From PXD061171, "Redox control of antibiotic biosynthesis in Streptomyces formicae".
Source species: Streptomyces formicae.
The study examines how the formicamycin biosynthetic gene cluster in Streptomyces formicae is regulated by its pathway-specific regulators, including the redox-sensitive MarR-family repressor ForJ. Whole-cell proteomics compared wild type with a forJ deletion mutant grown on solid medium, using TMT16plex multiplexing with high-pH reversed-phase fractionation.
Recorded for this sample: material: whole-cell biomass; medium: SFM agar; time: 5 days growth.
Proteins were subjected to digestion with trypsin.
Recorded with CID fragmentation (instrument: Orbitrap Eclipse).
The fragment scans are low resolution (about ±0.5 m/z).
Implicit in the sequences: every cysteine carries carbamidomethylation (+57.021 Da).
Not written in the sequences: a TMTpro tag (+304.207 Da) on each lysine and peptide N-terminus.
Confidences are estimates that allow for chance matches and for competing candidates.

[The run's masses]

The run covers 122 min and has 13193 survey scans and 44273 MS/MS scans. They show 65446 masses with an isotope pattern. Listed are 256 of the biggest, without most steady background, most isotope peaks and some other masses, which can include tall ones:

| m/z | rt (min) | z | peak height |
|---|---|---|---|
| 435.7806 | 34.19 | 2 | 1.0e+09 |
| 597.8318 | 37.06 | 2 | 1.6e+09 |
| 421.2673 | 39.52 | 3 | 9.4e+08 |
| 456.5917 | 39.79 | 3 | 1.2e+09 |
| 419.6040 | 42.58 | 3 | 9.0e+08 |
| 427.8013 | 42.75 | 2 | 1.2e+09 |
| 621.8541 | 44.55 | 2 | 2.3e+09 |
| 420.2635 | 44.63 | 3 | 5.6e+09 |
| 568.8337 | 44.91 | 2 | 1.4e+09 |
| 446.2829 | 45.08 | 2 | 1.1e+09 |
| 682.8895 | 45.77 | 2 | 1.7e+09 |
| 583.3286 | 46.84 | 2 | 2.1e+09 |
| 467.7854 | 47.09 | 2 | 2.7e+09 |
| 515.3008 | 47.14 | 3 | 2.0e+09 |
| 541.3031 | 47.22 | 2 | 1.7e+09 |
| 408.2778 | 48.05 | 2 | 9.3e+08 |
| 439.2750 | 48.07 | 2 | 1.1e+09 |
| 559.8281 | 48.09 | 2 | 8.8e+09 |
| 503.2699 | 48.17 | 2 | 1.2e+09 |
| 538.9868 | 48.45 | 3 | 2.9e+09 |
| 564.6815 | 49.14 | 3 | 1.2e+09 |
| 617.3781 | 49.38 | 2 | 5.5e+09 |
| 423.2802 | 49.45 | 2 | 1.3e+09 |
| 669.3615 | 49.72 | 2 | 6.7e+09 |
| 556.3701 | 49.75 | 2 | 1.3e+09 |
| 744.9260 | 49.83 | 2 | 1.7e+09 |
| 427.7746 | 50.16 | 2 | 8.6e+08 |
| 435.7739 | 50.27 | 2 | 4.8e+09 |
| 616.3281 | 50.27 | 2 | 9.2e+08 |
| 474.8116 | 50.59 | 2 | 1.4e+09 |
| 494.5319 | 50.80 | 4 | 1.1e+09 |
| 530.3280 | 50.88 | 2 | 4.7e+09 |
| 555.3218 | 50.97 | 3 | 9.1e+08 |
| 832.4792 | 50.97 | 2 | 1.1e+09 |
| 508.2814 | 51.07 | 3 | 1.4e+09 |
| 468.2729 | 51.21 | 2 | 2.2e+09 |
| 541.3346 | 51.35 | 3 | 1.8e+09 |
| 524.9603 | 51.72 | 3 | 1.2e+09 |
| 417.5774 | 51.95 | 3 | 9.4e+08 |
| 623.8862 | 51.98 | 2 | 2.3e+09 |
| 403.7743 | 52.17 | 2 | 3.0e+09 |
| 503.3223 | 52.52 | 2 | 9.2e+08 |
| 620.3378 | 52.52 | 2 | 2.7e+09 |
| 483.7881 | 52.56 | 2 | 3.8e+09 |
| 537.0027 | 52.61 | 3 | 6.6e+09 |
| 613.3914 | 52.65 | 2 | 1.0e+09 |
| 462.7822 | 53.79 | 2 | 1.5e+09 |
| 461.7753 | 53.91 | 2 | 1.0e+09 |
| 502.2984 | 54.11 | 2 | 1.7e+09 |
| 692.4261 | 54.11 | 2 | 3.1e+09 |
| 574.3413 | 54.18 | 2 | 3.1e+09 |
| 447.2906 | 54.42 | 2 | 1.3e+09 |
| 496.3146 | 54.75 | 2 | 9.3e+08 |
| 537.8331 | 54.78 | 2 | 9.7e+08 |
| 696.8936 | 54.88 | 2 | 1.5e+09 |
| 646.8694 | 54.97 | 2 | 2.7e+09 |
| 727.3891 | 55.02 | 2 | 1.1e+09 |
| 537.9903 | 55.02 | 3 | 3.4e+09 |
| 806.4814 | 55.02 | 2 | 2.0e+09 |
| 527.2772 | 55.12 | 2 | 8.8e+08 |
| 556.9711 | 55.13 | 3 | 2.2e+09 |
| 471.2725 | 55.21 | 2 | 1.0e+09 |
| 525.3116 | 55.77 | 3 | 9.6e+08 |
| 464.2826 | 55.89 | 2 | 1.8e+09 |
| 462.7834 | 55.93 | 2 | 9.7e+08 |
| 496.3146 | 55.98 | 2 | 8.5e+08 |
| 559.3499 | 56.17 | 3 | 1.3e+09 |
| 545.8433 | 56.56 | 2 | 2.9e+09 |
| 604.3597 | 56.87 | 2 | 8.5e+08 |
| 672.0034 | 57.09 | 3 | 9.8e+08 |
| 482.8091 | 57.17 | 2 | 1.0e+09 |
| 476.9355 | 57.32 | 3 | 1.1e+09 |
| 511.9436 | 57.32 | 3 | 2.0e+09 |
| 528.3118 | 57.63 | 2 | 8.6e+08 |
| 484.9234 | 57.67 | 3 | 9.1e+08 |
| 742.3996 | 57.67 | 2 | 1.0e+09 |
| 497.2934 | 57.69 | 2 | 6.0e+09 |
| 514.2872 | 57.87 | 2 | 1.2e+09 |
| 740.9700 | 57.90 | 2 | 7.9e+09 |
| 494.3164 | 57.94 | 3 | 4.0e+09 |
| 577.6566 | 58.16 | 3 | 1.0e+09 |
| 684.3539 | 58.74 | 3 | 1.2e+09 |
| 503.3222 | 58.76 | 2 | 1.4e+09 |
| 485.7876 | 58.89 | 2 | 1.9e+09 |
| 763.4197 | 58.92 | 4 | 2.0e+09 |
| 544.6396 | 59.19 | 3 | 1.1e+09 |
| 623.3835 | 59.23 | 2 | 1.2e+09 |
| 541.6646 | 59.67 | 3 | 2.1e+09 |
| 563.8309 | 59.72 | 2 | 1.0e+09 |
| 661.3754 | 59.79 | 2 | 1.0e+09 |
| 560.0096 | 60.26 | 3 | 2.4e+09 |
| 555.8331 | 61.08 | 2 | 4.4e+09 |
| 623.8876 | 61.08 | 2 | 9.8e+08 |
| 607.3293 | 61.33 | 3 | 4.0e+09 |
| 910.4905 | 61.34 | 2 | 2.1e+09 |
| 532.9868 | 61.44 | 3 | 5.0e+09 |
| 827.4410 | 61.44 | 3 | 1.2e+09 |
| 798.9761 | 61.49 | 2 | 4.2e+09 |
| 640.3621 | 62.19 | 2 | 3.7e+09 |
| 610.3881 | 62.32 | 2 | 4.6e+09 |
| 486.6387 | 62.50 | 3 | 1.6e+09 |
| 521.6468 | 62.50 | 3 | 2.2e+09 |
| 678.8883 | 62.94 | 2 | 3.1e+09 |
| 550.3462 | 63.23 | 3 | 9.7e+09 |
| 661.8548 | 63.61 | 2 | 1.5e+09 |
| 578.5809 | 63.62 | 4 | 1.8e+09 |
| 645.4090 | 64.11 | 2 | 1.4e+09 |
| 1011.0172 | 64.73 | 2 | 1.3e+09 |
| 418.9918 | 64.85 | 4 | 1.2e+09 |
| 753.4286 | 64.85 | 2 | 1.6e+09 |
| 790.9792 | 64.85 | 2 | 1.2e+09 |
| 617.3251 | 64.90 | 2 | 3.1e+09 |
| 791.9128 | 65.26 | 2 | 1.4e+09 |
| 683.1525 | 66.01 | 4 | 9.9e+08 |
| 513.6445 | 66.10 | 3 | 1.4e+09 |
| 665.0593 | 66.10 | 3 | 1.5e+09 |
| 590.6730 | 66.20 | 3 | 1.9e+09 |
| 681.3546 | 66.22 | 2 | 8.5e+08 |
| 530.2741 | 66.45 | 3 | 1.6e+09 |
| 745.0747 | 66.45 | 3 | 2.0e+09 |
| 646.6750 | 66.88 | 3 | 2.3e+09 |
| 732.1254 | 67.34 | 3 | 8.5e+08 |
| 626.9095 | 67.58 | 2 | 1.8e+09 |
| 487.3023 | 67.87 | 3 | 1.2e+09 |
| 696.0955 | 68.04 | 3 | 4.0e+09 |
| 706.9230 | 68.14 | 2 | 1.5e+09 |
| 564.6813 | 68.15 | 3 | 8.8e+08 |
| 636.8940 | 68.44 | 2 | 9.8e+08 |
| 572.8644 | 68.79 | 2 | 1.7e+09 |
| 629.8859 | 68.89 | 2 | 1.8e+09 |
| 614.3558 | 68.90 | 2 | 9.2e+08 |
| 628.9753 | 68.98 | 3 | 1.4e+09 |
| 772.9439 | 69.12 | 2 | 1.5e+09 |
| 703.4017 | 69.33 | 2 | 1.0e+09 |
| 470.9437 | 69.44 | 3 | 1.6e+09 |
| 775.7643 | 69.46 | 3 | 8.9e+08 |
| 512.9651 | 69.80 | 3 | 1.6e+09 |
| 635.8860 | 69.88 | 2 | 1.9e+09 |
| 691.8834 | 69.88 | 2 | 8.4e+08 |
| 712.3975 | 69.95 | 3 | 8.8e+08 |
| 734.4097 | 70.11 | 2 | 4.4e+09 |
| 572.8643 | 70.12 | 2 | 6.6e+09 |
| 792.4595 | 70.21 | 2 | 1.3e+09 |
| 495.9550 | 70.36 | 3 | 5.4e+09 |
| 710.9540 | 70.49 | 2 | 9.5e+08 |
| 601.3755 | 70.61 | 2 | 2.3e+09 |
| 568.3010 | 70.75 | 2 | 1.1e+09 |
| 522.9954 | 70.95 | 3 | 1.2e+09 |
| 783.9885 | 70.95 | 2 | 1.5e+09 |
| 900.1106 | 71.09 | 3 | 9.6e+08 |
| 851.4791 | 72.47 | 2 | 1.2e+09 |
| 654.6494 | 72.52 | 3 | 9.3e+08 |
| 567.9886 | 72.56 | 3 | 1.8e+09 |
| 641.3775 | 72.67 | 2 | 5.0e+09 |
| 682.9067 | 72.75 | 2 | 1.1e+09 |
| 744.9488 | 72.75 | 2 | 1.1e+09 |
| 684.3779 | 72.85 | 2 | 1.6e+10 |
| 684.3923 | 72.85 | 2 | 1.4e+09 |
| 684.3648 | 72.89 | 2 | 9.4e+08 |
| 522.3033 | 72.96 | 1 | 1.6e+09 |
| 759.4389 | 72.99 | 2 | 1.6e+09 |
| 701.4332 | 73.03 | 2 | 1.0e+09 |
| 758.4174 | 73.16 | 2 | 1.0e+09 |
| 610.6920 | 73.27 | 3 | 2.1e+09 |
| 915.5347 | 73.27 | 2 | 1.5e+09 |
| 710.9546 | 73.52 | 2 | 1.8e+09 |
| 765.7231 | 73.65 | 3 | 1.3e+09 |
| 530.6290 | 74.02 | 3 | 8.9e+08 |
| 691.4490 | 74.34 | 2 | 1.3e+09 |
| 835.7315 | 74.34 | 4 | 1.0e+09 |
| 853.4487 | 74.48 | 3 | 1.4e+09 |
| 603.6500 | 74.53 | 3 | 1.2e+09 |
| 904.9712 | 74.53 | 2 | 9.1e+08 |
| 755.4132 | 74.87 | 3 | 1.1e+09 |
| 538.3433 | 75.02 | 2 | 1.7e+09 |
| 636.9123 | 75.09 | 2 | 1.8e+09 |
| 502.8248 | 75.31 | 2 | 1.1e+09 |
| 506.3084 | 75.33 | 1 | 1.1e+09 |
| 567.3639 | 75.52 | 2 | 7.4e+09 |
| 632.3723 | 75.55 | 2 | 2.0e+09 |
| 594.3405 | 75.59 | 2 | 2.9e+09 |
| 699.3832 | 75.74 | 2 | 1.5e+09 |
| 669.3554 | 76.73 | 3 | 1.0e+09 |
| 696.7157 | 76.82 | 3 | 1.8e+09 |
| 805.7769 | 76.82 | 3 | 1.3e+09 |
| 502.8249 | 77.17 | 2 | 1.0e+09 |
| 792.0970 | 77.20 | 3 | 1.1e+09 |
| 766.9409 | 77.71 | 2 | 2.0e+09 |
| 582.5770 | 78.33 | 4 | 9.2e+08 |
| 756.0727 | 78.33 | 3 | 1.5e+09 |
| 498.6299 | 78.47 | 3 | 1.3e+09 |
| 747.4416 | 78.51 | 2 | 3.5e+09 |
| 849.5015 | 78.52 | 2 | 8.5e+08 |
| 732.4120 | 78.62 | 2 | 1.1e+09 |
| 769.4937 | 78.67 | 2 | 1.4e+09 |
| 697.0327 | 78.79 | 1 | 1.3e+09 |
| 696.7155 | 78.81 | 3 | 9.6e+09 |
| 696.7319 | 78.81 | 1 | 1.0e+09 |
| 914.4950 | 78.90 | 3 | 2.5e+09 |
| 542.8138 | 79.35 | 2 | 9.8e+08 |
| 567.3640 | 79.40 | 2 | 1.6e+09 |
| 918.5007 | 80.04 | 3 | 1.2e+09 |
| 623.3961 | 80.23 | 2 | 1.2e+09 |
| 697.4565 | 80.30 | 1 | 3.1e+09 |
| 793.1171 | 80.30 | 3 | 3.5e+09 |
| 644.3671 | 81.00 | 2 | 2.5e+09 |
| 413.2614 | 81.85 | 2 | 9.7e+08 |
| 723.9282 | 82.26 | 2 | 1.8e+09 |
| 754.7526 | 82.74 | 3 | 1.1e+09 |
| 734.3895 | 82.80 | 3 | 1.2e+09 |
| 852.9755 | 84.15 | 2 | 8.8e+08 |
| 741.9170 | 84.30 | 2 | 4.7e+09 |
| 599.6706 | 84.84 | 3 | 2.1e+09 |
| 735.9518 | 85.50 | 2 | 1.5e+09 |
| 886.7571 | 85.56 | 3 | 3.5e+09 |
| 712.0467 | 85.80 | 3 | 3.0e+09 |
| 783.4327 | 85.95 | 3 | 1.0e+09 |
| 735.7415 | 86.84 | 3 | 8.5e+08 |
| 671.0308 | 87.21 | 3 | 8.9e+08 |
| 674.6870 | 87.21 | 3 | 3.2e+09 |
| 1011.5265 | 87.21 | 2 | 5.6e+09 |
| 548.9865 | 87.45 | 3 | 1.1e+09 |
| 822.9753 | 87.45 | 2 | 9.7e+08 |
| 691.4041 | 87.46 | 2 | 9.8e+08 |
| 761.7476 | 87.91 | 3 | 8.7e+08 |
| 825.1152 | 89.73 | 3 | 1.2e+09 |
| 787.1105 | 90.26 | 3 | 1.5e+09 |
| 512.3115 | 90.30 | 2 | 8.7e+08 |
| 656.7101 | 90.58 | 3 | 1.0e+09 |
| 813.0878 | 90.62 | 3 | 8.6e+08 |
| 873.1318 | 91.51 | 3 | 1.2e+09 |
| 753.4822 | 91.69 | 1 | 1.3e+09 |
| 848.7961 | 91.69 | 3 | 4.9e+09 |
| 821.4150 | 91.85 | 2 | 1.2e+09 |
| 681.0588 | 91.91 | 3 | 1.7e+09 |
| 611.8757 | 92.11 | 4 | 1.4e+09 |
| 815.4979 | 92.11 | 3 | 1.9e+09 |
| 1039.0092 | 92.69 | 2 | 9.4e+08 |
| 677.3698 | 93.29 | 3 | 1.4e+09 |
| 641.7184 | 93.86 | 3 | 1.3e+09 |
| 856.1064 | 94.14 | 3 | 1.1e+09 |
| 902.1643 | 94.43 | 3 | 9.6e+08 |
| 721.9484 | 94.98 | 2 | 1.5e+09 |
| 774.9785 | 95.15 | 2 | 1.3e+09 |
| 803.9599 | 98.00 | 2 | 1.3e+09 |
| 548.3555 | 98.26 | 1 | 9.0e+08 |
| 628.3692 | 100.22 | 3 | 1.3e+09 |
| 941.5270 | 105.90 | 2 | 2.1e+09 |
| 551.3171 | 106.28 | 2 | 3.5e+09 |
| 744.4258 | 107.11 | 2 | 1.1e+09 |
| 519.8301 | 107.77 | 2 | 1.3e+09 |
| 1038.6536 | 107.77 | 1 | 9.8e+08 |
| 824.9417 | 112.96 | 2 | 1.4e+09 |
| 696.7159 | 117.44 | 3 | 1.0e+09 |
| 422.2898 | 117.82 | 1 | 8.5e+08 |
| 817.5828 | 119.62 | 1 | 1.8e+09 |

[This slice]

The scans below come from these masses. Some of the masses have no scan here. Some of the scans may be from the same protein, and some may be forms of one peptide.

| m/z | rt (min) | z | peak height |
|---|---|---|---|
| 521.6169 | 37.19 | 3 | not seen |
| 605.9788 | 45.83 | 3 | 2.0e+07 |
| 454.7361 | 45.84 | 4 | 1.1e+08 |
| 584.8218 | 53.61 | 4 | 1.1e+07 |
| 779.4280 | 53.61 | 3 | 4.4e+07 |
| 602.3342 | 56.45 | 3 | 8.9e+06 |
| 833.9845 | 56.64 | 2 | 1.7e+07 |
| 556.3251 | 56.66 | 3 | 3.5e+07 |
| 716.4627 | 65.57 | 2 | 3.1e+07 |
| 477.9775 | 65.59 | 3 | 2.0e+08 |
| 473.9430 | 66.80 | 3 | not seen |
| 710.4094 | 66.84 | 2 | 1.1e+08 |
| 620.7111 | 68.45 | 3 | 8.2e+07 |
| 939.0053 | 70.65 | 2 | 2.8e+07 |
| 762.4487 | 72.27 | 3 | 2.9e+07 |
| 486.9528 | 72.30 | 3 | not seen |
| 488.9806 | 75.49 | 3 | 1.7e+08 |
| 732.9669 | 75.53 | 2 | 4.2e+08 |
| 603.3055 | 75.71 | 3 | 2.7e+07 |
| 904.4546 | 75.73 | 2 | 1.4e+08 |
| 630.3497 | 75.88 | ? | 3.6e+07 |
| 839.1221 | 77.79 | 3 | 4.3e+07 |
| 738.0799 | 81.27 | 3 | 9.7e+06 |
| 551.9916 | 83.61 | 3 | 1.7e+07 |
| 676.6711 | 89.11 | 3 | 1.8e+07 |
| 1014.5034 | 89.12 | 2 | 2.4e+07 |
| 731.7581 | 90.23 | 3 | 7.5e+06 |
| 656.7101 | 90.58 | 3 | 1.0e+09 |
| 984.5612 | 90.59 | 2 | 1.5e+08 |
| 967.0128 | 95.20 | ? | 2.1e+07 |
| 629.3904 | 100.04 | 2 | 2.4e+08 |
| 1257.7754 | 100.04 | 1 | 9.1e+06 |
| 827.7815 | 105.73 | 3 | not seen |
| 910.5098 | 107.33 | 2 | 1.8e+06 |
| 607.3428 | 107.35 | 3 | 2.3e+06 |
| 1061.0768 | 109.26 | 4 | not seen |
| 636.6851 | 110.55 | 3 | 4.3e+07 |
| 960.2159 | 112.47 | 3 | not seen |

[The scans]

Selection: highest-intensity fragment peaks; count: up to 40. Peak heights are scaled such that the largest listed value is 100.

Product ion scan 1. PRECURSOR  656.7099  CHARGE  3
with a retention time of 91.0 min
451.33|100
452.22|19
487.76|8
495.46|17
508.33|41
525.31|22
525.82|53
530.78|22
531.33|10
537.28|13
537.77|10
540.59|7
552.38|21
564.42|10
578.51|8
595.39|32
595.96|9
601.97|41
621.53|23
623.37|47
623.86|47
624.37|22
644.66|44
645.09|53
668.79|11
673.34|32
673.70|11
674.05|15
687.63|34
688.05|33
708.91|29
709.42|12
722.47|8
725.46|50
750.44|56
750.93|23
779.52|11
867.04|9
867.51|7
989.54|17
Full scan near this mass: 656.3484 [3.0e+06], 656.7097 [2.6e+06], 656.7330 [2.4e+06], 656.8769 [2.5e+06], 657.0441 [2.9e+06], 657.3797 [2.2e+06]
Shortlist:
1. TIDELLAEGVDGK	99%
Peak labels:
  451.33 y1
  452.22 y1 isotope
  495.46 b6 2+
  508.33 y2
  530.78 b7 2+
  537.77 y8-H2O 2+
  595.39 b8 2+
  623.37 y3
  623.86 b9 2+
  673.34 b10 2+
  722.47 y4
  725.46 y11 2+
  750.44 b12-H2O 2+
  779.52 y5
  989.54 b6

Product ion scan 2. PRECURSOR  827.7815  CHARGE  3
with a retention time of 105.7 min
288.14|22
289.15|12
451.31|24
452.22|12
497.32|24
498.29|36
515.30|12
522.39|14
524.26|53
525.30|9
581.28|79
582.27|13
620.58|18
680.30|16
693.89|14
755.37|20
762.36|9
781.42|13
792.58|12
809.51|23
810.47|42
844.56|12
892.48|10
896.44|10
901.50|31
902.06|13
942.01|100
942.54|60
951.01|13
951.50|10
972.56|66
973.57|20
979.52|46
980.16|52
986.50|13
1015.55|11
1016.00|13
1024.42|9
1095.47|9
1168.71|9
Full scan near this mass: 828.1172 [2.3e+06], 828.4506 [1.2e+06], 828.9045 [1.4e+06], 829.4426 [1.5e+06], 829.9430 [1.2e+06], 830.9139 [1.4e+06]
Shortlist:
1. LAELLGAPVAFAQDTVGPAAHE	99%
Peak labels:
  451.31 b6 2+
  524.26 y5
  525.30 y5 isotope
  581.28 y6
  582.27 y6 isotope
  620.58 b10 2+
  680.30 y7
  693.89 b11 2+
  755.37 y15 2+
  781.42 y8
  810.47 y17-H2O 2+
  844.56 b5
  892.48 b15-H2O 2+
  896.44 y9
  901.50 b15 2+ or b6
  942.01 b16-H2O 2+
  951.01 b16 2+
  972.56 b7
  973.57 b7 isotope
  979.52 b17 2+
  1024.42 y10
  1095.47 y11
  1168.71 b9

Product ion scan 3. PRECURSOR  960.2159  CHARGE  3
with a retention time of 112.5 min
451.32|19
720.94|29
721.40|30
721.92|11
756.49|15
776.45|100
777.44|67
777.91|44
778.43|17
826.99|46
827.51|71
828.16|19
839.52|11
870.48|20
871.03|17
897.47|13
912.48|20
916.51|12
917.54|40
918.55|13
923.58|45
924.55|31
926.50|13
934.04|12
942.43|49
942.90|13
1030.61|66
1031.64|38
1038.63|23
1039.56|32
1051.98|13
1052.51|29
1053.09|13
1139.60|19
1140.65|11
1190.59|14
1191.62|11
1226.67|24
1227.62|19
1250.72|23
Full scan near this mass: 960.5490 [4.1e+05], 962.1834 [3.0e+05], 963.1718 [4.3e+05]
Shortlist:
1. N[+0.9840]GVELVLPVDVLVSTDFPDLK	80%
Peak labels:
  451.32 y1
  721.40 b11 2+
  776.45 y4
  777.91 b12 2+
  826.99 y12 2+ or b13 2+
  870.48 b14 2+
  917.54 b6
  918.55 b6 isotope
  923.58 y5
  924.55 y5 isotope
  1030.61 b7
  1031.64 b7 isotope
  1038.63 y6
  1052.51 b17 2+
  1139.60 y7
  1140.65 y7 isotope
  1226.67 y8
  1227.62 y8 isotope

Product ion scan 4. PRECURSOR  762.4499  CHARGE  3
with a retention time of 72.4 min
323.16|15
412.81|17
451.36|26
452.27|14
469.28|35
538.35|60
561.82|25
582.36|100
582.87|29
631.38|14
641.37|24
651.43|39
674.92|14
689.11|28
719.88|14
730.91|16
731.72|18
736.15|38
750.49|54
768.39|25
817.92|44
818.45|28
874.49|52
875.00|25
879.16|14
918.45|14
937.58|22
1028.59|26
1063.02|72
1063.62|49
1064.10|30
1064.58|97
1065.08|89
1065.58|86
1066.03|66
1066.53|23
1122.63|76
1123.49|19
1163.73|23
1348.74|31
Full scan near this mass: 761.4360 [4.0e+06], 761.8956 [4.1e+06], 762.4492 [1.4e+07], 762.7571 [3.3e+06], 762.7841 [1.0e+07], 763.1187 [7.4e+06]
Shortlist:
1. SKLPEPCDVLSK	99%
Peak labels:
  412.81 b2 2+
  451.36 y1
  469.28 b3 2+
  538.35 y2
  561.82 y7 2+
  582.36 b5 2+
  631.38 b6 2+
  651.43 y3
  674.92 y9 2+
  731.72 y10 2+
  750.49 y4
  768.39 b8 2+
  817.92 b9 2+
  874.49 b10 2+
  918.45 b11 2+
  937.58 b3
  1122.63 y7
  1123.49 y7 isotope
  1163.73 b5
  1348.74 y9

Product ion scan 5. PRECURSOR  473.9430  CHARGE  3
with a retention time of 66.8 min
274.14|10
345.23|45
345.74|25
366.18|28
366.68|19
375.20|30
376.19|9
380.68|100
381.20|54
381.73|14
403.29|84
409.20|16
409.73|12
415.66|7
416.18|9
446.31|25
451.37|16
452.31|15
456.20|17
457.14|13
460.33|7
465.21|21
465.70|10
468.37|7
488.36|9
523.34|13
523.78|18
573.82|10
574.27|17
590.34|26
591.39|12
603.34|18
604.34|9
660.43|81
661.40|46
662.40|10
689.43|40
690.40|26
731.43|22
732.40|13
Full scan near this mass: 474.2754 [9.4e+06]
Shortlist:
1. VGEVAGDLTVR	99%
Peak labels:
  274.14 y2
  345.23 b4 2+
  366.18 y7 2+
  375.20 y3
  376.19 y3 isotope
  380.68 b5 2+
  409.20 b6 2+
  415.66 y8 2+
  488.36 y4
  523.78 b8 2+
  573.82 b9 2+
  590.34 b3
  591.39 b3 isotope
  603.34 y5
  604.34 y5 isotope
  660.43 y6
  661.40 y6 isotope
  689.43 b4
  731.43 y7
  732.40 y7 isotope

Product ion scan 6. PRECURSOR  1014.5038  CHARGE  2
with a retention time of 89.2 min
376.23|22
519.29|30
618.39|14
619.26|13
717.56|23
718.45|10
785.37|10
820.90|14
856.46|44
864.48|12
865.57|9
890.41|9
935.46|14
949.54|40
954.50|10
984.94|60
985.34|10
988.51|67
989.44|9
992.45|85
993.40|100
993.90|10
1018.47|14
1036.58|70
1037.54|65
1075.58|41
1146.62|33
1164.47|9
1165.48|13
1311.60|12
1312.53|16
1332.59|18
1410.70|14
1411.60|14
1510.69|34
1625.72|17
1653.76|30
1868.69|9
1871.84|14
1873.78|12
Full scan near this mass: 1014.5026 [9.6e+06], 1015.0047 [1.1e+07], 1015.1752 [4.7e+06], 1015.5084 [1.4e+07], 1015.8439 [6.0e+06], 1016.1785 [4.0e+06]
Shortlist:
1. VDVVFGDPFEAGDGSGR	90%
Peak labels:
  376.23 y4
  519.29 b2
  618.39 b3
  619.26 y7
  717.56 b4
  718.45 b4 isotope
  864.48 b5
  992.45 y10
  1018.47 b7-H2O
  1036.58 b7
  1164.47 y12
  1311.60 y13
  1410.70 y14
  1411.60 y14 isotope

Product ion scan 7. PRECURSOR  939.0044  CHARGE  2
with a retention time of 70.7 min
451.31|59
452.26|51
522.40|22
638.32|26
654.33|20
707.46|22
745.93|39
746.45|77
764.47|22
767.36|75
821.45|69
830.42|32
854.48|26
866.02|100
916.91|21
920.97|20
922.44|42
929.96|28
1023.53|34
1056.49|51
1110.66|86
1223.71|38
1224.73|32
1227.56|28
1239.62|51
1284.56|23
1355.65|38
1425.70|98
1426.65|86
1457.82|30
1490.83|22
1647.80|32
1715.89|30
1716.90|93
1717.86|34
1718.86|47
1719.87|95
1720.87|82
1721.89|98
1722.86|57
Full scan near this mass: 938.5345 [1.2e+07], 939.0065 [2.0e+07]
Shortlist:
1. FWESTTGGGGAAK	99%
Peak labels:
  451.31 y1
  522.40 y2
  638.32 b2
  707.46 y5
  764.47 y6
  767.36 b3
  821.45 y7
  854.48 b4
  922.44 y8
  929.96 parent-H2O 2+
  1023.53 y9
  1056.49 b6
  1110.66 y10
  1227.56 b9
  1239.62 y11
  1284.56 b10
  1355.65 b11
  1425.70 y12

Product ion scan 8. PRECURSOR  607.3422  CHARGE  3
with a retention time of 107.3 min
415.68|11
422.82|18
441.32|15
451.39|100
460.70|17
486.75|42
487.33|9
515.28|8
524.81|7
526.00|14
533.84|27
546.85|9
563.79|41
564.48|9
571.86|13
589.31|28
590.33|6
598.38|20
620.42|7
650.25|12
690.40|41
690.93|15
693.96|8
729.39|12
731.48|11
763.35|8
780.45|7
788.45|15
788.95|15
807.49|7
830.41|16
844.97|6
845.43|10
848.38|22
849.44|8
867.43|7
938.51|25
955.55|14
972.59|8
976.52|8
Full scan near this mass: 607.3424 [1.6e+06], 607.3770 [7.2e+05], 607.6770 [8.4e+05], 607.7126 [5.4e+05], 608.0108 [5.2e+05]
Against scan 2, this peptide measures about 661.32 Da lighter. Recurring here: that scan's b7, b10 2+ and b11 2+.
Shortlist:
1. LAELLGAPVAFAQDT	60%
Peak labels:
  451.39 b6 2+ or y9-H2O 2+
  486.75 b7 2+
  620.42 b10 2+
  693.96 b11 2+
  729.39 b12 2+
  731.48 b4
  848.38 y8
  849.44 y8 isotope
  972.59 b7
  976.52 y10

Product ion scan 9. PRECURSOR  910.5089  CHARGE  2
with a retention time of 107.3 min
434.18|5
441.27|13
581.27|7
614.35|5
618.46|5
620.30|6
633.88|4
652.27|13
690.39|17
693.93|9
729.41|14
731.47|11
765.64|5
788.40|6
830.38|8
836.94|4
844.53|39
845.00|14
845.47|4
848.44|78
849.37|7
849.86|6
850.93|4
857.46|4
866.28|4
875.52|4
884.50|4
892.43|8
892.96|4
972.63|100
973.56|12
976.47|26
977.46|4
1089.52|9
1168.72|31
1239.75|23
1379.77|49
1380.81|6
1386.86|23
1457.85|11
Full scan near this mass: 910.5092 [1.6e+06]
Relative to scan 2, the neutral mass is about 661.32 Da lighter. Shared peaks include scan 2's b5, b7 and b9. Moved by the same mass: scan 2's y11 to 434.18 (y4 here).
Shortlist:
1. LAELLGAPVAFAQDT	99%
Peak labels:
  434.18 y4
  581.27 y5
  618.46 b3
  652.27 y6
  731.47 b4
  830.38 y8-H2O
  844.53 b5
  848.44 y8
  849.37 y8 isotope
  884.50 b6-NH3
  972.63 b7
  973.56 b7 isotope
  976.47 y10
  977.46 y10 isotope
  1089.52 y11
  1168.72 b9
  1239.75 b10
  1386.86 b11
  1457.85 b12

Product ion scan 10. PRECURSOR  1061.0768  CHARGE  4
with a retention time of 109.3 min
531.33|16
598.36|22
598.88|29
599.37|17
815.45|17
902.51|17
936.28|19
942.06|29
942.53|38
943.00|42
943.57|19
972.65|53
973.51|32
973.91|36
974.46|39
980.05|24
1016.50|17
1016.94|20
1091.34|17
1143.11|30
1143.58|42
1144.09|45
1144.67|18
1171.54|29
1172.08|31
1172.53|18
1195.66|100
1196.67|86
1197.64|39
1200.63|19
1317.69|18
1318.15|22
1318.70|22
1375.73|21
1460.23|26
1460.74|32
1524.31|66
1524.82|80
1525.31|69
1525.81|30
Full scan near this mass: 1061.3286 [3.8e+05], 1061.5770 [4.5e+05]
Shortlist:
1. LAELLGAPVAFAQDTVGPAAHEAVDGLQPGQVAVIENLR	60%
Peak labels:
  531.33 y4
  598.36 y11 2+
  972.65 b7
  973.51 b7 isotope
  1171.54 y23 2+
  1195.66 y11
  1196.67 y11 isotope
  1317.69 b24 2+
  1460.23 b27 2+
  1524.31 b28 2+

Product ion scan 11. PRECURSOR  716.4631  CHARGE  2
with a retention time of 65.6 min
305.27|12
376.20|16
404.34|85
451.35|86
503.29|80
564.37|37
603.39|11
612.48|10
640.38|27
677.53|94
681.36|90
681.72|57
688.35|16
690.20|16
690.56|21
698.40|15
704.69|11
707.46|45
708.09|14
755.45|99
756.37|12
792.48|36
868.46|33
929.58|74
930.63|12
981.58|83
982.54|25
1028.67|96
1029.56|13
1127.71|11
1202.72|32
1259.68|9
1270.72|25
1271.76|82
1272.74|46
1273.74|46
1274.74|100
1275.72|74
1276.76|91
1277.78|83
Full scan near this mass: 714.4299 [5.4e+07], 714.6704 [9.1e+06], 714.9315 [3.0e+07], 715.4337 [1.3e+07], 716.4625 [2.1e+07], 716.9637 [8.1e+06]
Shortlist:
1. VVHDLIK	99%
Peak labels:
  376.20 a1
  404.34 b1
  451.35 y1
  503.29 b2
  564.37 y2
  612.48 a3
  640.38 b3
  677.53 y3
  707.46 parent-H2O 2+
  755.45 b4
  756.37 b4 isotope
  792.48 y4
  868.46 b5
  929.58 y5
  930.63 y5 isotope
  981.58 b6
  982.54 b6 isotope
  1028.67 y6
  1029.56 y6 isotope

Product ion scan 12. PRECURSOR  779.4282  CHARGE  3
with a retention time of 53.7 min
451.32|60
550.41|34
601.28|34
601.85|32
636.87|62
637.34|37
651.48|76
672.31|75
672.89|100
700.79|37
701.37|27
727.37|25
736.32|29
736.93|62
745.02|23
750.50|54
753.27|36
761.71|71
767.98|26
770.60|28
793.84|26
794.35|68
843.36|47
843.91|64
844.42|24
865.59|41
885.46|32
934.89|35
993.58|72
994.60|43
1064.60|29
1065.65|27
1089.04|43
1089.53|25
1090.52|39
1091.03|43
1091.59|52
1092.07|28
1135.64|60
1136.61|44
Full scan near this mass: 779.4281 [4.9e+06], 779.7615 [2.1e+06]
Shortlist:
1. ASNGSVTVDHAGADVTVK	99%
Peak labels:
  451.32 y1
  550.41 y2
  601.28 y9 2+
  636.87 b10 2+
  651.48 y3
  672.31 b11 2+
  700.79 b12 2+
  727.37 b13-H2O 2+
  736.32 b13 2+
  750.50 y4
  794.35 b14 2+
  843.91 b15 2+
  865.59 y5
  993.58 y7
  994.60 y7 isotope
  1064.60 y8
  1135.64 b9
  1136.61 b9 isotope

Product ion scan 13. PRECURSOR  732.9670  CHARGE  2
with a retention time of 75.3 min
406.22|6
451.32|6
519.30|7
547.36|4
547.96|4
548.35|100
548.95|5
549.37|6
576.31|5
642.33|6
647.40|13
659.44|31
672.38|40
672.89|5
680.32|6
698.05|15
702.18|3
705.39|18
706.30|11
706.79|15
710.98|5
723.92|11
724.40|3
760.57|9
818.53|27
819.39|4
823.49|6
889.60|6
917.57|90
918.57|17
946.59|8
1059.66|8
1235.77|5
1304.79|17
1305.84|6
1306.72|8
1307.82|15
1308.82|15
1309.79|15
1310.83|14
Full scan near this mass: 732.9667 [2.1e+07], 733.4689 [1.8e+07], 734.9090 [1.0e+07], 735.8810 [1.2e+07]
Shortlist:
1. TLGELVPK	99%
Peak labels:
  406.22 b1
  451.32 y1
  519.30 b2
  548.35 y2 or a3
  576.31 b3
  647.40 y3
  705.39 b4
  723.92 parent-H2O 2+
  760.57 y4
  818.53 b5
  819.39 b5 isotope
  917.57 b6
  918.57 b6 isotope
  946.59 y6
  1059.66 y7

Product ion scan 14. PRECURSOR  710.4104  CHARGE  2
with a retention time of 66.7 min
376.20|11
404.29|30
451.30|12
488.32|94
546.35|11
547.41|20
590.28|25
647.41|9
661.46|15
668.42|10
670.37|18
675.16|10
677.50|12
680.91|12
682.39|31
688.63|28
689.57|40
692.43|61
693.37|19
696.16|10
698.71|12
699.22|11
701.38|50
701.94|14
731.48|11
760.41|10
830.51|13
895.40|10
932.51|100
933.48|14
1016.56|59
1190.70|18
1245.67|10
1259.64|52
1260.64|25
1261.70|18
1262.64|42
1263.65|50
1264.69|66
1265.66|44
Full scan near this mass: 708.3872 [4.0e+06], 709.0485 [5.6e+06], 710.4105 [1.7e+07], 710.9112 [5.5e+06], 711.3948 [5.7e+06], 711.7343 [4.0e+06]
Same neutral mass as scan 5, at another charge and at about the same time. The peaks in common include scan 5's b3, b4, y4 and y7.
Shortlist:
1. VGEVAGDLTVR	99%
Peak labels:
  376.20 a1
  404.29 b1
  488.32 y4
  590.28 b3
  661.46 a4
  689.57 b4
  701.38 parent-H2O 2+
  731.48 y7
  760.41 b5
  830.51 y8
  932.51 b7
  933.48 b7 isotope
  1016.56 y10
  1245.67 b10

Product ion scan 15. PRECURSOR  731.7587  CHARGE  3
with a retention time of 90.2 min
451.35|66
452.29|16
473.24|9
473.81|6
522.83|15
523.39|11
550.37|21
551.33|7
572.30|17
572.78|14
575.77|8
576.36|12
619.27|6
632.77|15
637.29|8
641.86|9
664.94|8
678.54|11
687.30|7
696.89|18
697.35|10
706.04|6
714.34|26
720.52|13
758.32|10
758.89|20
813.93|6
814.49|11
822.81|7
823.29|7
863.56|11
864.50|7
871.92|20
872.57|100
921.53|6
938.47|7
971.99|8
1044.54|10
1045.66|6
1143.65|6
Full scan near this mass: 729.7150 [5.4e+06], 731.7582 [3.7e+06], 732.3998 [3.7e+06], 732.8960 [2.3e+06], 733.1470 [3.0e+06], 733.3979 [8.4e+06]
Shortlist:
1. DLVIEAVVENEQVK	99%
Peak labels:
  451.35 y1
  452.29 y1 isotope
  522.83 b7 2+
  550.37 y2
  551.33 y2 isotope
  572.30 b8 2+
  678.54 y3
  758.89 b11 2+
  871.92 b13 2+
  921.53 y5
  1044.54 b7
  1045.66 b7 isotope
  1143.65 b8

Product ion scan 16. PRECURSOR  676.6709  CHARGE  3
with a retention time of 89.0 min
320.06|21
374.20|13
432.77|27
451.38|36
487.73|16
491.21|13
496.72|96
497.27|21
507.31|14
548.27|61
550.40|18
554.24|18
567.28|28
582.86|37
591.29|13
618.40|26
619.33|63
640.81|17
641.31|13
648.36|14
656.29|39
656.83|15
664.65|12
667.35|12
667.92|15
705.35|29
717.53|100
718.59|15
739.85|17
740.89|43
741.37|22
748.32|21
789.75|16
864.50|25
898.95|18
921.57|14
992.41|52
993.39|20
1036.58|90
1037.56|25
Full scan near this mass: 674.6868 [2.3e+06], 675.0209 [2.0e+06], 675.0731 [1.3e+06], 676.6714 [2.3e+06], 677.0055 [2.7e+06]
Same neutral mass as scan 6, at another charge and at about the same time. The peaks in common include that scan's b3, b4, b5, b7, y7 and y10.
Shortlist:
1. VDVVFGDPFEAGDGSGR	99%
Peak labels:
  487.73 y10-H2O 2+
  491.21 y5
  496.72 y10 2+
  548.27 y6
  554.24 y11 2+
  567.28 b8 2+
  582.86 y12 2+
  618.40 b3
  619.33 y7
  640.81 b9 2+
  656.29 y13 2+
  705.35 b10 2+
  717.53 b4
  718.59 b4 isotope
  740.89 b11 2+
  748.32 y8
  864.50 b5
  898.95 b15 2+
  921.57 b6
  992.41 y10
  993.39 y10 isotope
  1036.58 b7
  1037.56 b7 isotope

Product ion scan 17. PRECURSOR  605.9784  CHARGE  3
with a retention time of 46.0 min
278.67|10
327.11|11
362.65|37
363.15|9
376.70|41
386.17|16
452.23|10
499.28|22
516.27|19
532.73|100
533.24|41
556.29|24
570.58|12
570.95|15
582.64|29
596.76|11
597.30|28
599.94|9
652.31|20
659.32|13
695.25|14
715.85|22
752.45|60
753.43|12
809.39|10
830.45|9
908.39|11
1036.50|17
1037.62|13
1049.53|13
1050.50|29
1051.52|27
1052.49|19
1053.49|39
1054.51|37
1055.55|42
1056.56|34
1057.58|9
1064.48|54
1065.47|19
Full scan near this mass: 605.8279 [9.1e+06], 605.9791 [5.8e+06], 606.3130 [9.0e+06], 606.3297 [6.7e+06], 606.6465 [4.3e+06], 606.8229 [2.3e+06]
Shortlist:
1. GHGPVPWEHEPNR	99%
Peak labels:
  278.67 b3 2+
  327.11 b4 2+ or y5 2+
  376.70 b5 2+
  386.17 y3
  499.28 b2
  532.73 y8 2+
  556.29 b3
  582.64 y9 2+ or b8 2+
  599.94 parent-H2O 3+
  652.31 y5
  659.32 y11 2+
  715.85 b10 2+
  752.45 b5
  753.43 b5 isotope
  1064.48 y8
  1065.47 y8 isotope

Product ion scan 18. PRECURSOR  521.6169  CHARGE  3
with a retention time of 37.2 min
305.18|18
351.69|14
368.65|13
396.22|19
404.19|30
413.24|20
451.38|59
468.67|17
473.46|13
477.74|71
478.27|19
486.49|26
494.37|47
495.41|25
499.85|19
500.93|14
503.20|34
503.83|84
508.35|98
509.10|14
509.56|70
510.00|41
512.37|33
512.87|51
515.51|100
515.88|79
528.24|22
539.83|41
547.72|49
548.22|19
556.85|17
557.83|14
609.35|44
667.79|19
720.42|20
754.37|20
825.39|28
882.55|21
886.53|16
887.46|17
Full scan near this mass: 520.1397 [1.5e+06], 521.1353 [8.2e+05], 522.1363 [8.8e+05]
Shortlist:
1. GTM[+15.9949]GSAETGK	99%
Peak labels:
  305.18 y3 2+
  368.65 b5-H2O 2+
  396.22 y5-H2O 2+
  404.19 b6-H2O 2+
  413.24 b6 2+
  451.38 y1
  477.74 b7 2+ or y7 2+
  508.35 y2
  515.51 parent-H2O 3+
  528.24 b8 2+
  547.72 b9-H2O 2+
  556.85 b9 2+
  609.35 y3
  720.42 y4-H2O
  754.37 b5
  825.39 b6

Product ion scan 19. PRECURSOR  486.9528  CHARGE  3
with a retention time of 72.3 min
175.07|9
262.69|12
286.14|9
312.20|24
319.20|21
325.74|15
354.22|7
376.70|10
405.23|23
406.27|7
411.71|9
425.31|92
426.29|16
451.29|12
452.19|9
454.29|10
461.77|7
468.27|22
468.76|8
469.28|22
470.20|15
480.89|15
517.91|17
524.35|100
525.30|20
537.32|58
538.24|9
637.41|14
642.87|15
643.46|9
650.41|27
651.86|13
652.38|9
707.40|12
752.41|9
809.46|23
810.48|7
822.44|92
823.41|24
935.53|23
Shortlist:
1. TMLGDIVIHR	99%
Peak labels:
  175.07 y1
  262.69 y4 2+
  312.20 y2
  319.20 y5 2+
  354.22 b4 2+
  376.70 y6 2+
  405.23 y7 2+
  406.27 b1
  411.71 b5 2+
  425.31 y3
  426.29 y3 isotope
  461.77 y8 2+
  468.27 b6 2+
  517.91 b7 2+
  524.35 y4
  525.30 y4 isotope
  537.32 b2
  538.24 b2 isotope
  637.41 y5
  642.87 b9 2+
  650.41 b3
  707.40 b4
  752.41 y6
  809.46 y7
  810.48 y7 isotope
  822.44 b5
  823.41 b5 isotope
  935.53 b6

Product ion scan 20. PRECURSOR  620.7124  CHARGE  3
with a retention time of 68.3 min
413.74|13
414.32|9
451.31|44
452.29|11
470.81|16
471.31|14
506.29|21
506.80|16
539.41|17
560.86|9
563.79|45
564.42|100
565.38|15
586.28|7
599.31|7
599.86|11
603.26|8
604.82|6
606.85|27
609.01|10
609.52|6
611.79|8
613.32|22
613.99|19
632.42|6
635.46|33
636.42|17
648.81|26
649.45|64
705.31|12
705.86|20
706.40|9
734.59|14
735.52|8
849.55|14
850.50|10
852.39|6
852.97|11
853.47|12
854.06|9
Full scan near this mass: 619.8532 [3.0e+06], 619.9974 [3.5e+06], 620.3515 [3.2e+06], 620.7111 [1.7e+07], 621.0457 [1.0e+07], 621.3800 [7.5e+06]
Shortlist: unassigned

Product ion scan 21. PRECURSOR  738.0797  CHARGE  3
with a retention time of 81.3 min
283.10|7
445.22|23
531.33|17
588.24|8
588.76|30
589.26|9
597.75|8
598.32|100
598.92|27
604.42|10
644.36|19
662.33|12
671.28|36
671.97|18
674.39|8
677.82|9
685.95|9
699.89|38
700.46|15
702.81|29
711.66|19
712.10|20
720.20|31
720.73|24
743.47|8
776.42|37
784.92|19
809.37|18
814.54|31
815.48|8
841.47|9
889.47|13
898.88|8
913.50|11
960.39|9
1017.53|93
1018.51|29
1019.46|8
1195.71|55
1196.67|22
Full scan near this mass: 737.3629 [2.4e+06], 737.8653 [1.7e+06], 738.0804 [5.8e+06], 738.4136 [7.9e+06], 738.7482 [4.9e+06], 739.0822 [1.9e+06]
Shortlist:
1. EAVDGLQPGQVAVIENLR	99%
Peak labels:
  445.22 b6 2+
  531.33 y4
  598.32 y11 2+
  604.42 b3
  644.36 y5
  662.33 y12 2+
  699.89 b11 2+
  743.47 y6
  776.42 b5
  784.92 b13 2+
  814.54 y7
  815.48 y7 isotope
  841.47 b14 2+
  889.47 b6
  913.50 y8
  1017.53 b7
  1018.51 b7 isotope
  1195.71 y11
  1196.67 y11 isotope

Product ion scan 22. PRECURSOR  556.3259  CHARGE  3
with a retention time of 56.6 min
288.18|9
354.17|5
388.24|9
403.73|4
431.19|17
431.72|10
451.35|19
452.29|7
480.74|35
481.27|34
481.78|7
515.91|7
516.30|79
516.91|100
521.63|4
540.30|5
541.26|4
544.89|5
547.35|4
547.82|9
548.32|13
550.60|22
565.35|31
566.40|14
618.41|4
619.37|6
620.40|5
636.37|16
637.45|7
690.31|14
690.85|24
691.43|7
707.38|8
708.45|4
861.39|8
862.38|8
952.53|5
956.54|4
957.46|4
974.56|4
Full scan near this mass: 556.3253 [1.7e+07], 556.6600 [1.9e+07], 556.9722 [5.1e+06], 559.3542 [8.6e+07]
Shortlist:
1. EAADAVVAANK	99%
Peak labels:
  354.17 y4 2+
  403.73 y5 2+
  431.19 b6 2+
  451.35 y1
  452.29 y1 isotope
  480.74 b7 2+
  516.30 b8 2+
  547.35 y2-H2O
  548.32 a3 or y2-NH3
  550.60 parent-H2O 3+
  565.35 y2
  566.40 y2 isotope
  618.41 y3-H2O
  619.37 y3-NH3
  636.37 y3
  637.45 y3 isotope
  690.31 y4-NH3
  707.38 y4
  708.45 y4 isotope
  861.39 b6

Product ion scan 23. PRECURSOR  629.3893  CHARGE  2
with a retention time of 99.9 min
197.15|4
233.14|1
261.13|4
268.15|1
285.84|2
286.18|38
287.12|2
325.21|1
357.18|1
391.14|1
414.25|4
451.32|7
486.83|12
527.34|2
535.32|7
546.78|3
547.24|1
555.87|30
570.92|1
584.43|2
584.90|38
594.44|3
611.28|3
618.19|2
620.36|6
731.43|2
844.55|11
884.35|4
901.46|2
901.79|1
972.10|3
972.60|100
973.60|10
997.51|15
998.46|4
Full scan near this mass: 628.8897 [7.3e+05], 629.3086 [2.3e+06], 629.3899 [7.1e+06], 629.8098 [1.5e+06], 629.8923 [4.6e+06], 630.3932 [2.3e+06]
Compared with scan 9, this peptide measures about 562.24 Da lighter. Recurring here: that scan's b4, b5 and b7. Shifted by that mass: that scan's y8 to 286.18 (y3 here), y10 to 414.25 (y5 here).
Shortlist:
1. LAELLGAPVA	99%
Peak labels:
  286.18 y3
  357.18 y4
  414.25 y5
  620.36 parent-H2O 2+
  731.43 b4
  844.55 b5
  972.60 b7
  973.60 b7 isotope

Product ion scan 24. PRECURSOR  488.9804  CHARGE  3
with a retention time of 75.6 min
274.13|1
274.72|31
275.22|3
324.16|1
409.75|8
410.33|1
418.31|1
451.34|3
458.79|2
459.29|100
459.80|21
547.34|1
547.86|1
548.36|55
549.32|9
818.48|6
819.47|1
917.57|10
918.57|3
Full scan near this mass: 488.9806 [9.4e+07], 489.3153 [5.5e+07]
The same neutral mass as scan 13, at another charge and at about the same time. Shared peaks include scan 13's b5, b6 and y1.
Shortlist:
1. TLGELVPK	80%
2. TALLDVPK	10%
More than one peptide fits the precursor and some of the fragments.
Peak labels (top candidate):
  274.72 y2 2+
  409.75 b5 2+
  451.34 y1
  459.29 b6 2+
  548.36 y2
  549.32 y2 isotope
  818.48 b5
  819.47 b5 isotope
  917.57 b6
  918.57 b6 isotope

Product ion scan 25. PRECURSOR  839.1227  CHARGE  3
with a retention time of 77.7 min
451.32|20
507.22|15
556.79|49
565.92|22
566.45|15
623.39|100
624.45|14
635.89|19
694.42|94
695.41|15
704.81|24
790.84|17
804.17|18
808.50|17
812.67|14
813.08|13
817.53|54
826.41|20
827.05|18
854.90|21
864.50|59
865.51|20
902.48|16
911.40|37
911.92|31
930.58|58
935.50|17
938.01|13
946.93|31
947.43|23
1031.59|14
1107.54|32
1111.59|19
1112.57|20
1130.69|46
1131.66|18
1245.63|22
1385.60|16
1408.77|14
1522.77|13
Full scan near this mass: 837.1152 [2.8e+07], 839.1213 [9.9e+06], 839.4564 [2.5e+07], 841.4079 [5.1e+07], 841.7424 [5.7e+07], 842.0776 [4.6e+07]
Shortlist:
1. VENAVITVDYN[+0.9840]GAGLAGDK	90%
Peak labels:
  451.32 y1
  565.92 b8 2+
  566.45 y2
  623.39 y3
  624.45 y3 isotope
  635.89 y10 2+
  694.42 y4
  695.41 y4 isotope
  704.81 b10 2+
  790.84 b12 2+
  817.53 b5
  826.41 b13 2+
  854.90 b14 2+
  864.50 y6
  865.51 y6 isotope
  902.48 b15-H2O 2+ or a6
  911.40 b15 2+
  930.58 b6
  935.50 y7
  938.01 b16-H2O 2+
  946.93 b16 2+
  1031.59 b7
  1107.54 y9
  1112.57 b8-H2O
  1130.69 b8
  1131.66 b8 isotope
  1245.63 b9
  1385.60 y11
  1408.77 b10

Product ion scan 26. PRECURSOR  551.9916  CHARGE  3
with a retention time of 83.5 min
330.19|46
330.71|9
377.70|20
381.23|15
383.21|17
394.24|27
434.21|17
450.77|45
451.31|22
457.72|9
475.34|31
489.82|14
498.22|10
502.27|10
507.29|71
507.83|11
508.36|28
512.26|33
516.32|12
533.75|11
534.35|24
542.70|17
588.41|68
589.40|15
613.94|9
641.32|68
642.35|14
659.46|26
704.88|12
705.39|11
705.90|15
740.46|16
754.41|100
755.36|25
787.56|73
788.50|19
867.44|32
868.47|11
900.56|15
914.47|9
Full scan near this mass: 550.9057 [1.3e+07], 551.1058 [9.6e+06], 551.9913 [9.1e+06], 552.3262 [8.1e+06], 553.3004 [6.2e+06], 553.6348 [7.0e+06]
Shortlist:
1. AVIAQILEEHAR	99%
Peak labels:
  377.70 y6 2+
  383.21 y3
  394.24 y10 3+ or b5 2+
  434.21 y7 2+
  450.77 b6 2+
  475.34 b2
  507.29 b7 2+
  512.26 y4
  533.75 y9 2+
  588.41 b3
  589.40 b3 isotope
  641.32 y5
  642.35 y5 isotope
  659.46 b4
  704.88 b10 2+
  740.46 b11 2+
  754.41 y6
  755.36 y6 isotope
  787.56 b5
  788.50 b5 isotope
  867.44 y7
  868.47 y7 isotope
  900.56 b6

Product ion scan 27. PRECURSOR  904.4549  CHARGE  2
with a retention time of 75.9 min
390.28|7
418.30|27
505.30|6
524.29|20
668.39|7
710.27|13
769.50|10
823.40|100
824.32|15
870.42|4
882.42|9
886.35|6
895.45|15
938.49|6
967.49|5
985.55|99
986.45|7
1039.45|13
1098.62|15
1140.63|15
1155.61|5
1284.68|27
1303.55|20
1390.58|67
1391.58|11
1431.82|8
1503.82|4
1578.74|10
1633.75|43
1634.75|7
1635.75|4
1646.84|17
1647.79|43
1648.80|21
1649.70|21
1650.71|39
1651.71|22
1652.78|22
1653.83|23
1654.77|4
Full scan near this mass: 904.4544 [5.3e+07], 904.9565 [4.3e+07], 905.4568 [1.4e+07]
Shortlist:
1. LSYTTDLGEFSDR	99%
Peak labels:
  390.28 a1
  418.30 b1
  505.30 b2
  524.29 y4
  668.39 b3
  710.27 y6
  769.50 b4
  823.40 y7
  824.32 y7 isotope
  870.42 b5
  895.45 parent-H2O 2+
  938.49 y8
  967.49 b6-H2O
  985.55 b6
  986.45 b6 isotope
  1039.45 y9
  1098.62 b7
  1140.63 y10
  1155.61 b8
  1284.68 b9
  1303.55 y11
  1390.58 y12
  1391.58 y12 isotope
  1431.82 b10
  1633.75 b12
  1634.75 b12 isotope

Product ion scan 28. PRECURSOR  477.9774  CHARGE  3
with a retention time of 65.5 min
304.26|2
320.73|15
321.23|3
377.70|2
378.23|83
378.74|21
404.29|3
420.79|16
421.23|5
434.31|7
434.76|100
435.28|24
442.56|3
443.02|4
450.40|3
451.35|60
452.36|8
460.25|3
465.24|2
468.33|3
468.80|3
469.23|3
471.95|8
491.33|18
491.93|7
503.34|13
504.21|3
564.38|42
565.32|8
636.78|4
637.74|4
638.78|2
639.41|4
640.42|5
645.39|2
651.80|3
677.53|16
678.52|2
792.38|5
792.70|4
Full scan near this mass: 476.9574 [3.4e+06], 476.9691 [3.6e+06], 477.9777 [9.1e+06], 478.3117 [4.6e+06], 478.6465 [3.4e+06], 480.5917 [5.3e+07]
The same neutral mass as scan 11, in a different charge state and at about the same time. Recurring here: that scan's b1, b2, b3, y1, y2 and y3.
Shortlist:
1. VVHDLIK	99%
Peak labels:
  320.73 b3 2+
  378.23 b4 2+
  404.29 b1
  434.31 y1-NH3
  434.76 b5 2+
  451.35 y1
  452.36 y1 isotope
  471.95 parent-H2O 3+
  491.33 b6 2+
  503.34 b2
  504.21 b2 isotope
  564.38 y2
  565.32 y2 isotope
  640.42 b3
  677.53 y3
  678.52 y3 isotope

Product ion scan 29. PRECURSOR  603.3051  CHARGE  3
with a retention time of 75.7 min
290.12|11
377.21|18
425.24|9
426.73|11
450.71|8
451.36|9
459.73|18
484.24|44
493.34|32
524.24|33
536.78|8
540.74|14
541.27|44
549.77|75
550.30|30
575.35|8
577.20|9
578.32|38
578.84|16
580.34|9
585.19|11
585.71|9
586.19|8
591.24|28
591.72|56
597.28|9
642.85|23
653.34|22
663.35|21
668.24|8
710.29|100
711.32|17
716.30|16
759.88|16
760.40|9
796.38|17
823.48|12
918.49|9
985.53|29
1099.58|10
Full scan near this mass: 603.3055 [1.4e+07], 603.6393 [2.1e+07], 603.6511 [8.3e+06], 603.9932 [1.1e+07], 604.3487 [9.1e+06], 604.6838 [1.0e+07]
The same neutral mass as scan 27, at another charge and at about the same time. The peaks in common include scan 27's b6, y4, y6 and y7.
Shortlist:
1. LSYTTDLGEFSDR	99%
Peak labels:
  290.12 y2
  377.21 y3
  484.24 b6-H2O 2+
  493.34 b6 2+
  524.24 y4
  549.77 b7 2+
  578.32 b8 2+
  597.28 parent-H2O 3+
  642.85 b9 2+
  653.34 y5
  710.29 y6
  711.32 y6 isotope
  716.30 b10 2+
  759.88 b11 2+
  823.48 y7
  985.53 b6

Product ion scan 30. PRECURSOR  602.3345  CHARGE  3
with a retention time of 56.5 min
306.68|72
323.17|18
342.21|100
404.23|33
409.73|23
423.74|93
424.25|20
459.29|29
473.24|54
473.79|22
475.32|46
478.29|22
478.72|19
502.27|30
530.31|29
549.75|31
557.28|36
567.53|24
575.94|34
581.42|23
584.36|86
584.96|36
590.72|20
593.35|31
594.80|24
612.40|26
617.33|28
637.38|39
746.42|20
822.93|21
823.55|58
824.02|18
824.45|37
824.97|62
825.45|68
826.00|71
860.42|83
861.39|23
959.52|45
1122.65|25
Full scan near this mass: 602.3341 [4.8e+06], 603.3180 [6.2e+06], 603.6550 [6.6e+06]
Shortlist:
1. VAHAYVNETIVER	99%
Peak labels:
  306.68 b3 2+
  342.21 b4 2+
  404.23 b1
  423.74 b5 2+
  473.24 b6 2+
  475.32 b2
  530.31 b7 2+
  584.36 a3
  594.80 b8 2+
  612.40 b3
  617.33 y5
  746.42 y6
  860.42 y7
  861.39 y7 isotope
  959.52 y8
  1122.65 y9

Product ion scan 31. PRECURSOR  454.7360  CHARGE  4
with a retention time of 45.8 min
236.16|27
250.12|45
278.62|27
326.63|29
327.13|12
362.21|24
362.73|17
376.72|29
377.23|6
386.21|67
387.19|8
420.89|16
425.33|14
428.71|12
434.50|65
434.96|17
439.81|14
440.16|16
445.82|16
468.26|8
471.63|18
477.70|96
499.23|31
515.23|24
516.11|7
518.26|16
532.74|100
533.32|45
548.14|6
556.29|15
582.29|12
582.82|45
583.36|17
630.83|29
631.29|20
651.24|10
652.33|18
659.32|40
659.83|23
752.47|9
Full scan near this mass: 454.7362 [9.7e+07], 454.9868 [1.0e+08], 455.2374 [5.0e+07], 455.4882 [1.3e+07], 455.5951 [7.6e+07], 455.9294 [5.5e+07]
The same neutral mass as scan 17, in a different charge state and at about the same time. The peaks in common include that scan's b3, b3 2+, b5, b5 2+, y3, y5, y8 2+ and y11 2+.
Shortlist:
1. GHGPVPWEHEPNR	99%
Peak labels:
  250.12 b2 2+
  278.62 b3 2+
  326.63 y5 2+
  362.21 b1
  376.72 b5 2+
  386.21 y3
  387.19 y3 isotope
  425.33 b6 2+
  440.16 y11 3+
  477.70 b10 3+
  499.23 b2
  515.23 y4
  516.11 y4 isotope
  518.26 b7 2+
  532.74 y8 2+
  548.14 b12 3+
  556.29 b3
  582.29 y9 2+
  630.83 y10 2+
  651.24 b9 2+
  652.33 y5
  659.32 y11 2+
  752.47 b5

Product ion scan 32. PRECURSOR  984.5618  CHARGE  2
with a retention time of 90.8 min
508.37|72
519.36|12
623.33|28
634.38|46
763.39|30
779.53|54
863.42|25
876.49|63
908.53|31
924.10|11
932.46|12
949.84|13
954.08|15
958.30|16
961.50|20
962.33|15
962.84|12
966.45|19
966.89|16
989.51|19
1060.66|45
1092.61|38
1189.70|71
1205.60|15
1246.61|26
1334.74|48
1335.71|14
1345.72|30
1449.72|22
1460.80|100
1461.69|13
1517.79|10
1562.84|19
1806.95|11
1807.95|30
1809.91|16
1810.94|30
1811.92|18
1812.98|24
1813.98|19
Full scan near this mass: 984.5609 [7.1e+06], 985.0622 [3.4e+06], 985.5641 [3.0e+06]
Same neutral mass as scan 1, at another charge and at about the same time. Shared peaks include scan 1's b6, y2, y3 and y5.
Shortlist:
1. TIDELLAEGVDGK	99%
Peak labels:
  508.37 y2
  519.36 b2
  623.33 y3
  634.38 b3
  763.39 b4
  779.53 y5
  876.49 b5
  908.53 y6
  961.50 y7-H2O
  962.33 y7-H2O isotope
  989.51 b6
  1060.66 b7
  1092.61 y8
  1189.70 b8
  1205.60 y9
  1246.61 b9
  1334.74 y10
  1335.71 y10 isotope
  1345.72 b10
  1449.72 y11
  1460.80 b11
  1461.69 b11 isotope
  1517.79 b12
  1562.84 y12

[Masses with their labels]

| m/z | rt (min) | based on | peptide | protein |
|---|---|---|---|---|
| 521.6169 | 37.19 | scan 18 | GTM[+15.9949]GSAETGK | Putative lipoprotein (A0A291QF37) |
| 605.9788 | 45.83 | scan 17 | GHGPVPWEHEPNR | DUF3151 domain-containing protein (A0A291QCT4) |
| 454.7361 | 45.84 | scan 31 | GHGPVPWEHEPNR | DUF3151 domain-containing protein (A0A291QCT4) |
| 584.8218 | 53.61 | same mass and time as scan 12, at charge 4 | ASNGSVTVDHAGADVTVK | DUF4097 domain-containing protein (A0A291QGT9) |
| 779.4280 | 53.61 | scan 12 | ASNGSVTVDHAGADVTVK | DUF4097 domain-containing protein (A0A291QGT9) |
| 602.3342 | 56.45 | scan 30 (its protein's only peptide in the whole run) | VAHAYVNETIVER | Putative ATP/GTP-binding protein (A0A291QBB6) (rests on one peptide) |
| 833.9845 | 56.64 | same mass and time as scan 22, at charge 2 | EAADAVVAANK | Secreted protein (A0A291QCS6) |
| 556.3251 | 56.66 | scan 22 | EAADAVVAANK | Secreted protein (A0A291QCS6) |
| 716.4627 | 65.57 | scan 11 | VVHDLIK | GTP cyclohydrolase 1 type 2 homolog (A0A291Q753) |
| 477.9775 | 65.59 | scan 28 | VVHDLIK | GTP cyclohydrolase 1 type 2 homolog (A0A291Q753) |
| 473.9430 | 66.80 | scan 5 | VGEVAGDLTVR | DUF4097 domain-containing protein (A0A291QGT9) |
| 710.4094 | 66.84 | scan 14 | VGEVAGDLTVR | DUF4097 domain-containing protein (A0A291QGT9) |
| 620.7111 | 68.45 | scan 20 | unknown | - |
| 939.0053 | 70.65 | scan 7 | FWESTTGGGGAAK | Putative lipoprotein (A0A291QF37) |
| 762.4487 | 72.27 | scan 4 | SKLPEPCDVLSK | Secreted protein (A0A291QCS6) |
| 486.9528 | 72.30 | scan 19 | TMLGDIVIHR | DUF4097 domain-containing protein (A0A291QGT9) |
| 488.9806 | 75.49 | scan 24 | TLGELVPK (uncertain) | Secreted protein (A0A291QCS6), if the peptide is right |
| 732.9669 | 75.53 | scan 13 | TLGELVPK | Secreted protein (A0A291QCS6) |
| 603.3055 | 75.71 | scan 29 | LSYTTDLGEFSDR | 3-hydroxybutyryl-CoA dehydrogenase, 3-hydroxyacyl-CoA dehydrogenase (A0A291Q4K8) |
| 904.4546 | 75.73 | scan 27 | LSYTTDLGEFSDR | 3-hydroxybutyryl-CoA dehydrogenase, 3-hydroxyacyl-CoA dehydrogenase (A0A291Q4K8) |
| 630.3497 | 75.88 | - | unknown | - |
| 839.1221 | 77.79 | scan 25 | VENAVITVDYN[+0.9840]GAGLAGDK | Secreted protein (A0A291QCS6) |
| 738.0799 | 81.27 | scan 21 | EAVDGLQPGQVAVIENLR | pgk |
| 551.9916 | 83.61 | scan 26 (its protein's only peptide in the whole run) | AVIAQILEEHAR | Type II/IV secretion system ATP hydrolase TadA/VirB11/CpaF, TadA subfamily (A0A291QDZ4) (rests on one peptide) |
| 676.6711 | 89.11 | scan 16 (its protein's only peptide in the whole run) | VDVVFGDPFEAGDGSGR | 1-acyl-sn-glycerol-3-phosphate acyltransferase (A0A291Q5F7) (rests on one peptide) |
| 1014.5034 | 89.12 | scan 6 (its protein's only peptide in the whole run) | VDVVFGDPFEAGDGSGR | 1-acyl-sn-glycerol-3-phosphate acyltransferase (A0A291Q5F7) (rests on one peptide) |
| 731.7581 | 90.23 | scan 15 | DLVIEAVVENEQVK | 3-hydroxybutyryl-CoA dehydrogenase, 3-hydroxyacyl-CoA dehydrogenase (A0A291Q4K8) |
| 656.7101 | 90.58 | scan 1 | TIDELLAEGVDGK | pgk |
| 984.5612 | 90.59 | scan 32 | TIDELLAEGVDGK | pgk |
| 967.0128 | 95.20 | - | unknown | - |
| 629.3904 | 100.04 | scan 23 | LAELLGAPVA | pgk |
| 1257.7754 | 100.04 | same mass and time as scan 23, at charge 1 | LAELLGAPVA | pgk |
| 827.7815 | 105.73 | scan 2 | LAELLGAPVAFAQDTVGPAAHE | pgk |
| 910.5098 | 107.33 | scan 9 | LAELLGAPVAFAQDT | pgk |
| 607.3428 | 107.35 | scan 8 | LAELLGAPVAFAQDT (uncertain) | pgk, if the peptide is right |
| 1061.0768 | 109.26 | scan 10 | LAELLGAPVAFAQDTVGPAAHEAVDGLQPGQVAVIENLR (uncertain) | pgk, if the peptide is right |
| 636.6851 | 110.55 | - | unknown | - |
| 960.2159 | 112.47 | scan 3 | N[+0.9840]GVELVLPVDVLVSTDFPDLK (uncertain) | pgk, if the peptide is right |

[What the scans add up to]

- Scans 1, 2, 9, 21, 23 and 32: 5 peptides of Phosphoglycerate kinase (pgk, A0A291Q5S5). These scans cover residues 3-15 and 81-119 of its 403 residues. Scans 3, 8 and 10 may belong here too.
- Scans 4, 13, 22 and 25: 4 peptides of Secreted protein (KY5_4572c, A0A291QCS6). These scans cover residues 71-82, 84-91, 204-222 and 239-249 of its 311 residues. Scan 24 may belong here too.
- Scans 5, 12, 14 and 19: 3 peptides of DUF4097 domain-containing protein (KY5_5708, A0A291QGT9). These scans cover residues 173-201 and 270-279 of its 280 residues.
- Scans 7 and 18: 2 peptides of Putative lipoprotein (KY5_5303, A0A291QF37). These scans cover residues 83-92 and 110-122 of its 234 residues.
- Scans 15, 27 and 29: 2 peptides of 3-hydroxybutyryl-CoA dehydrogenase, 3-hydroxyacyl-CoA dehydrogenase (KY5_1386, A0A291Q4K8). These scans cover residues 72-98 of its 286 residues.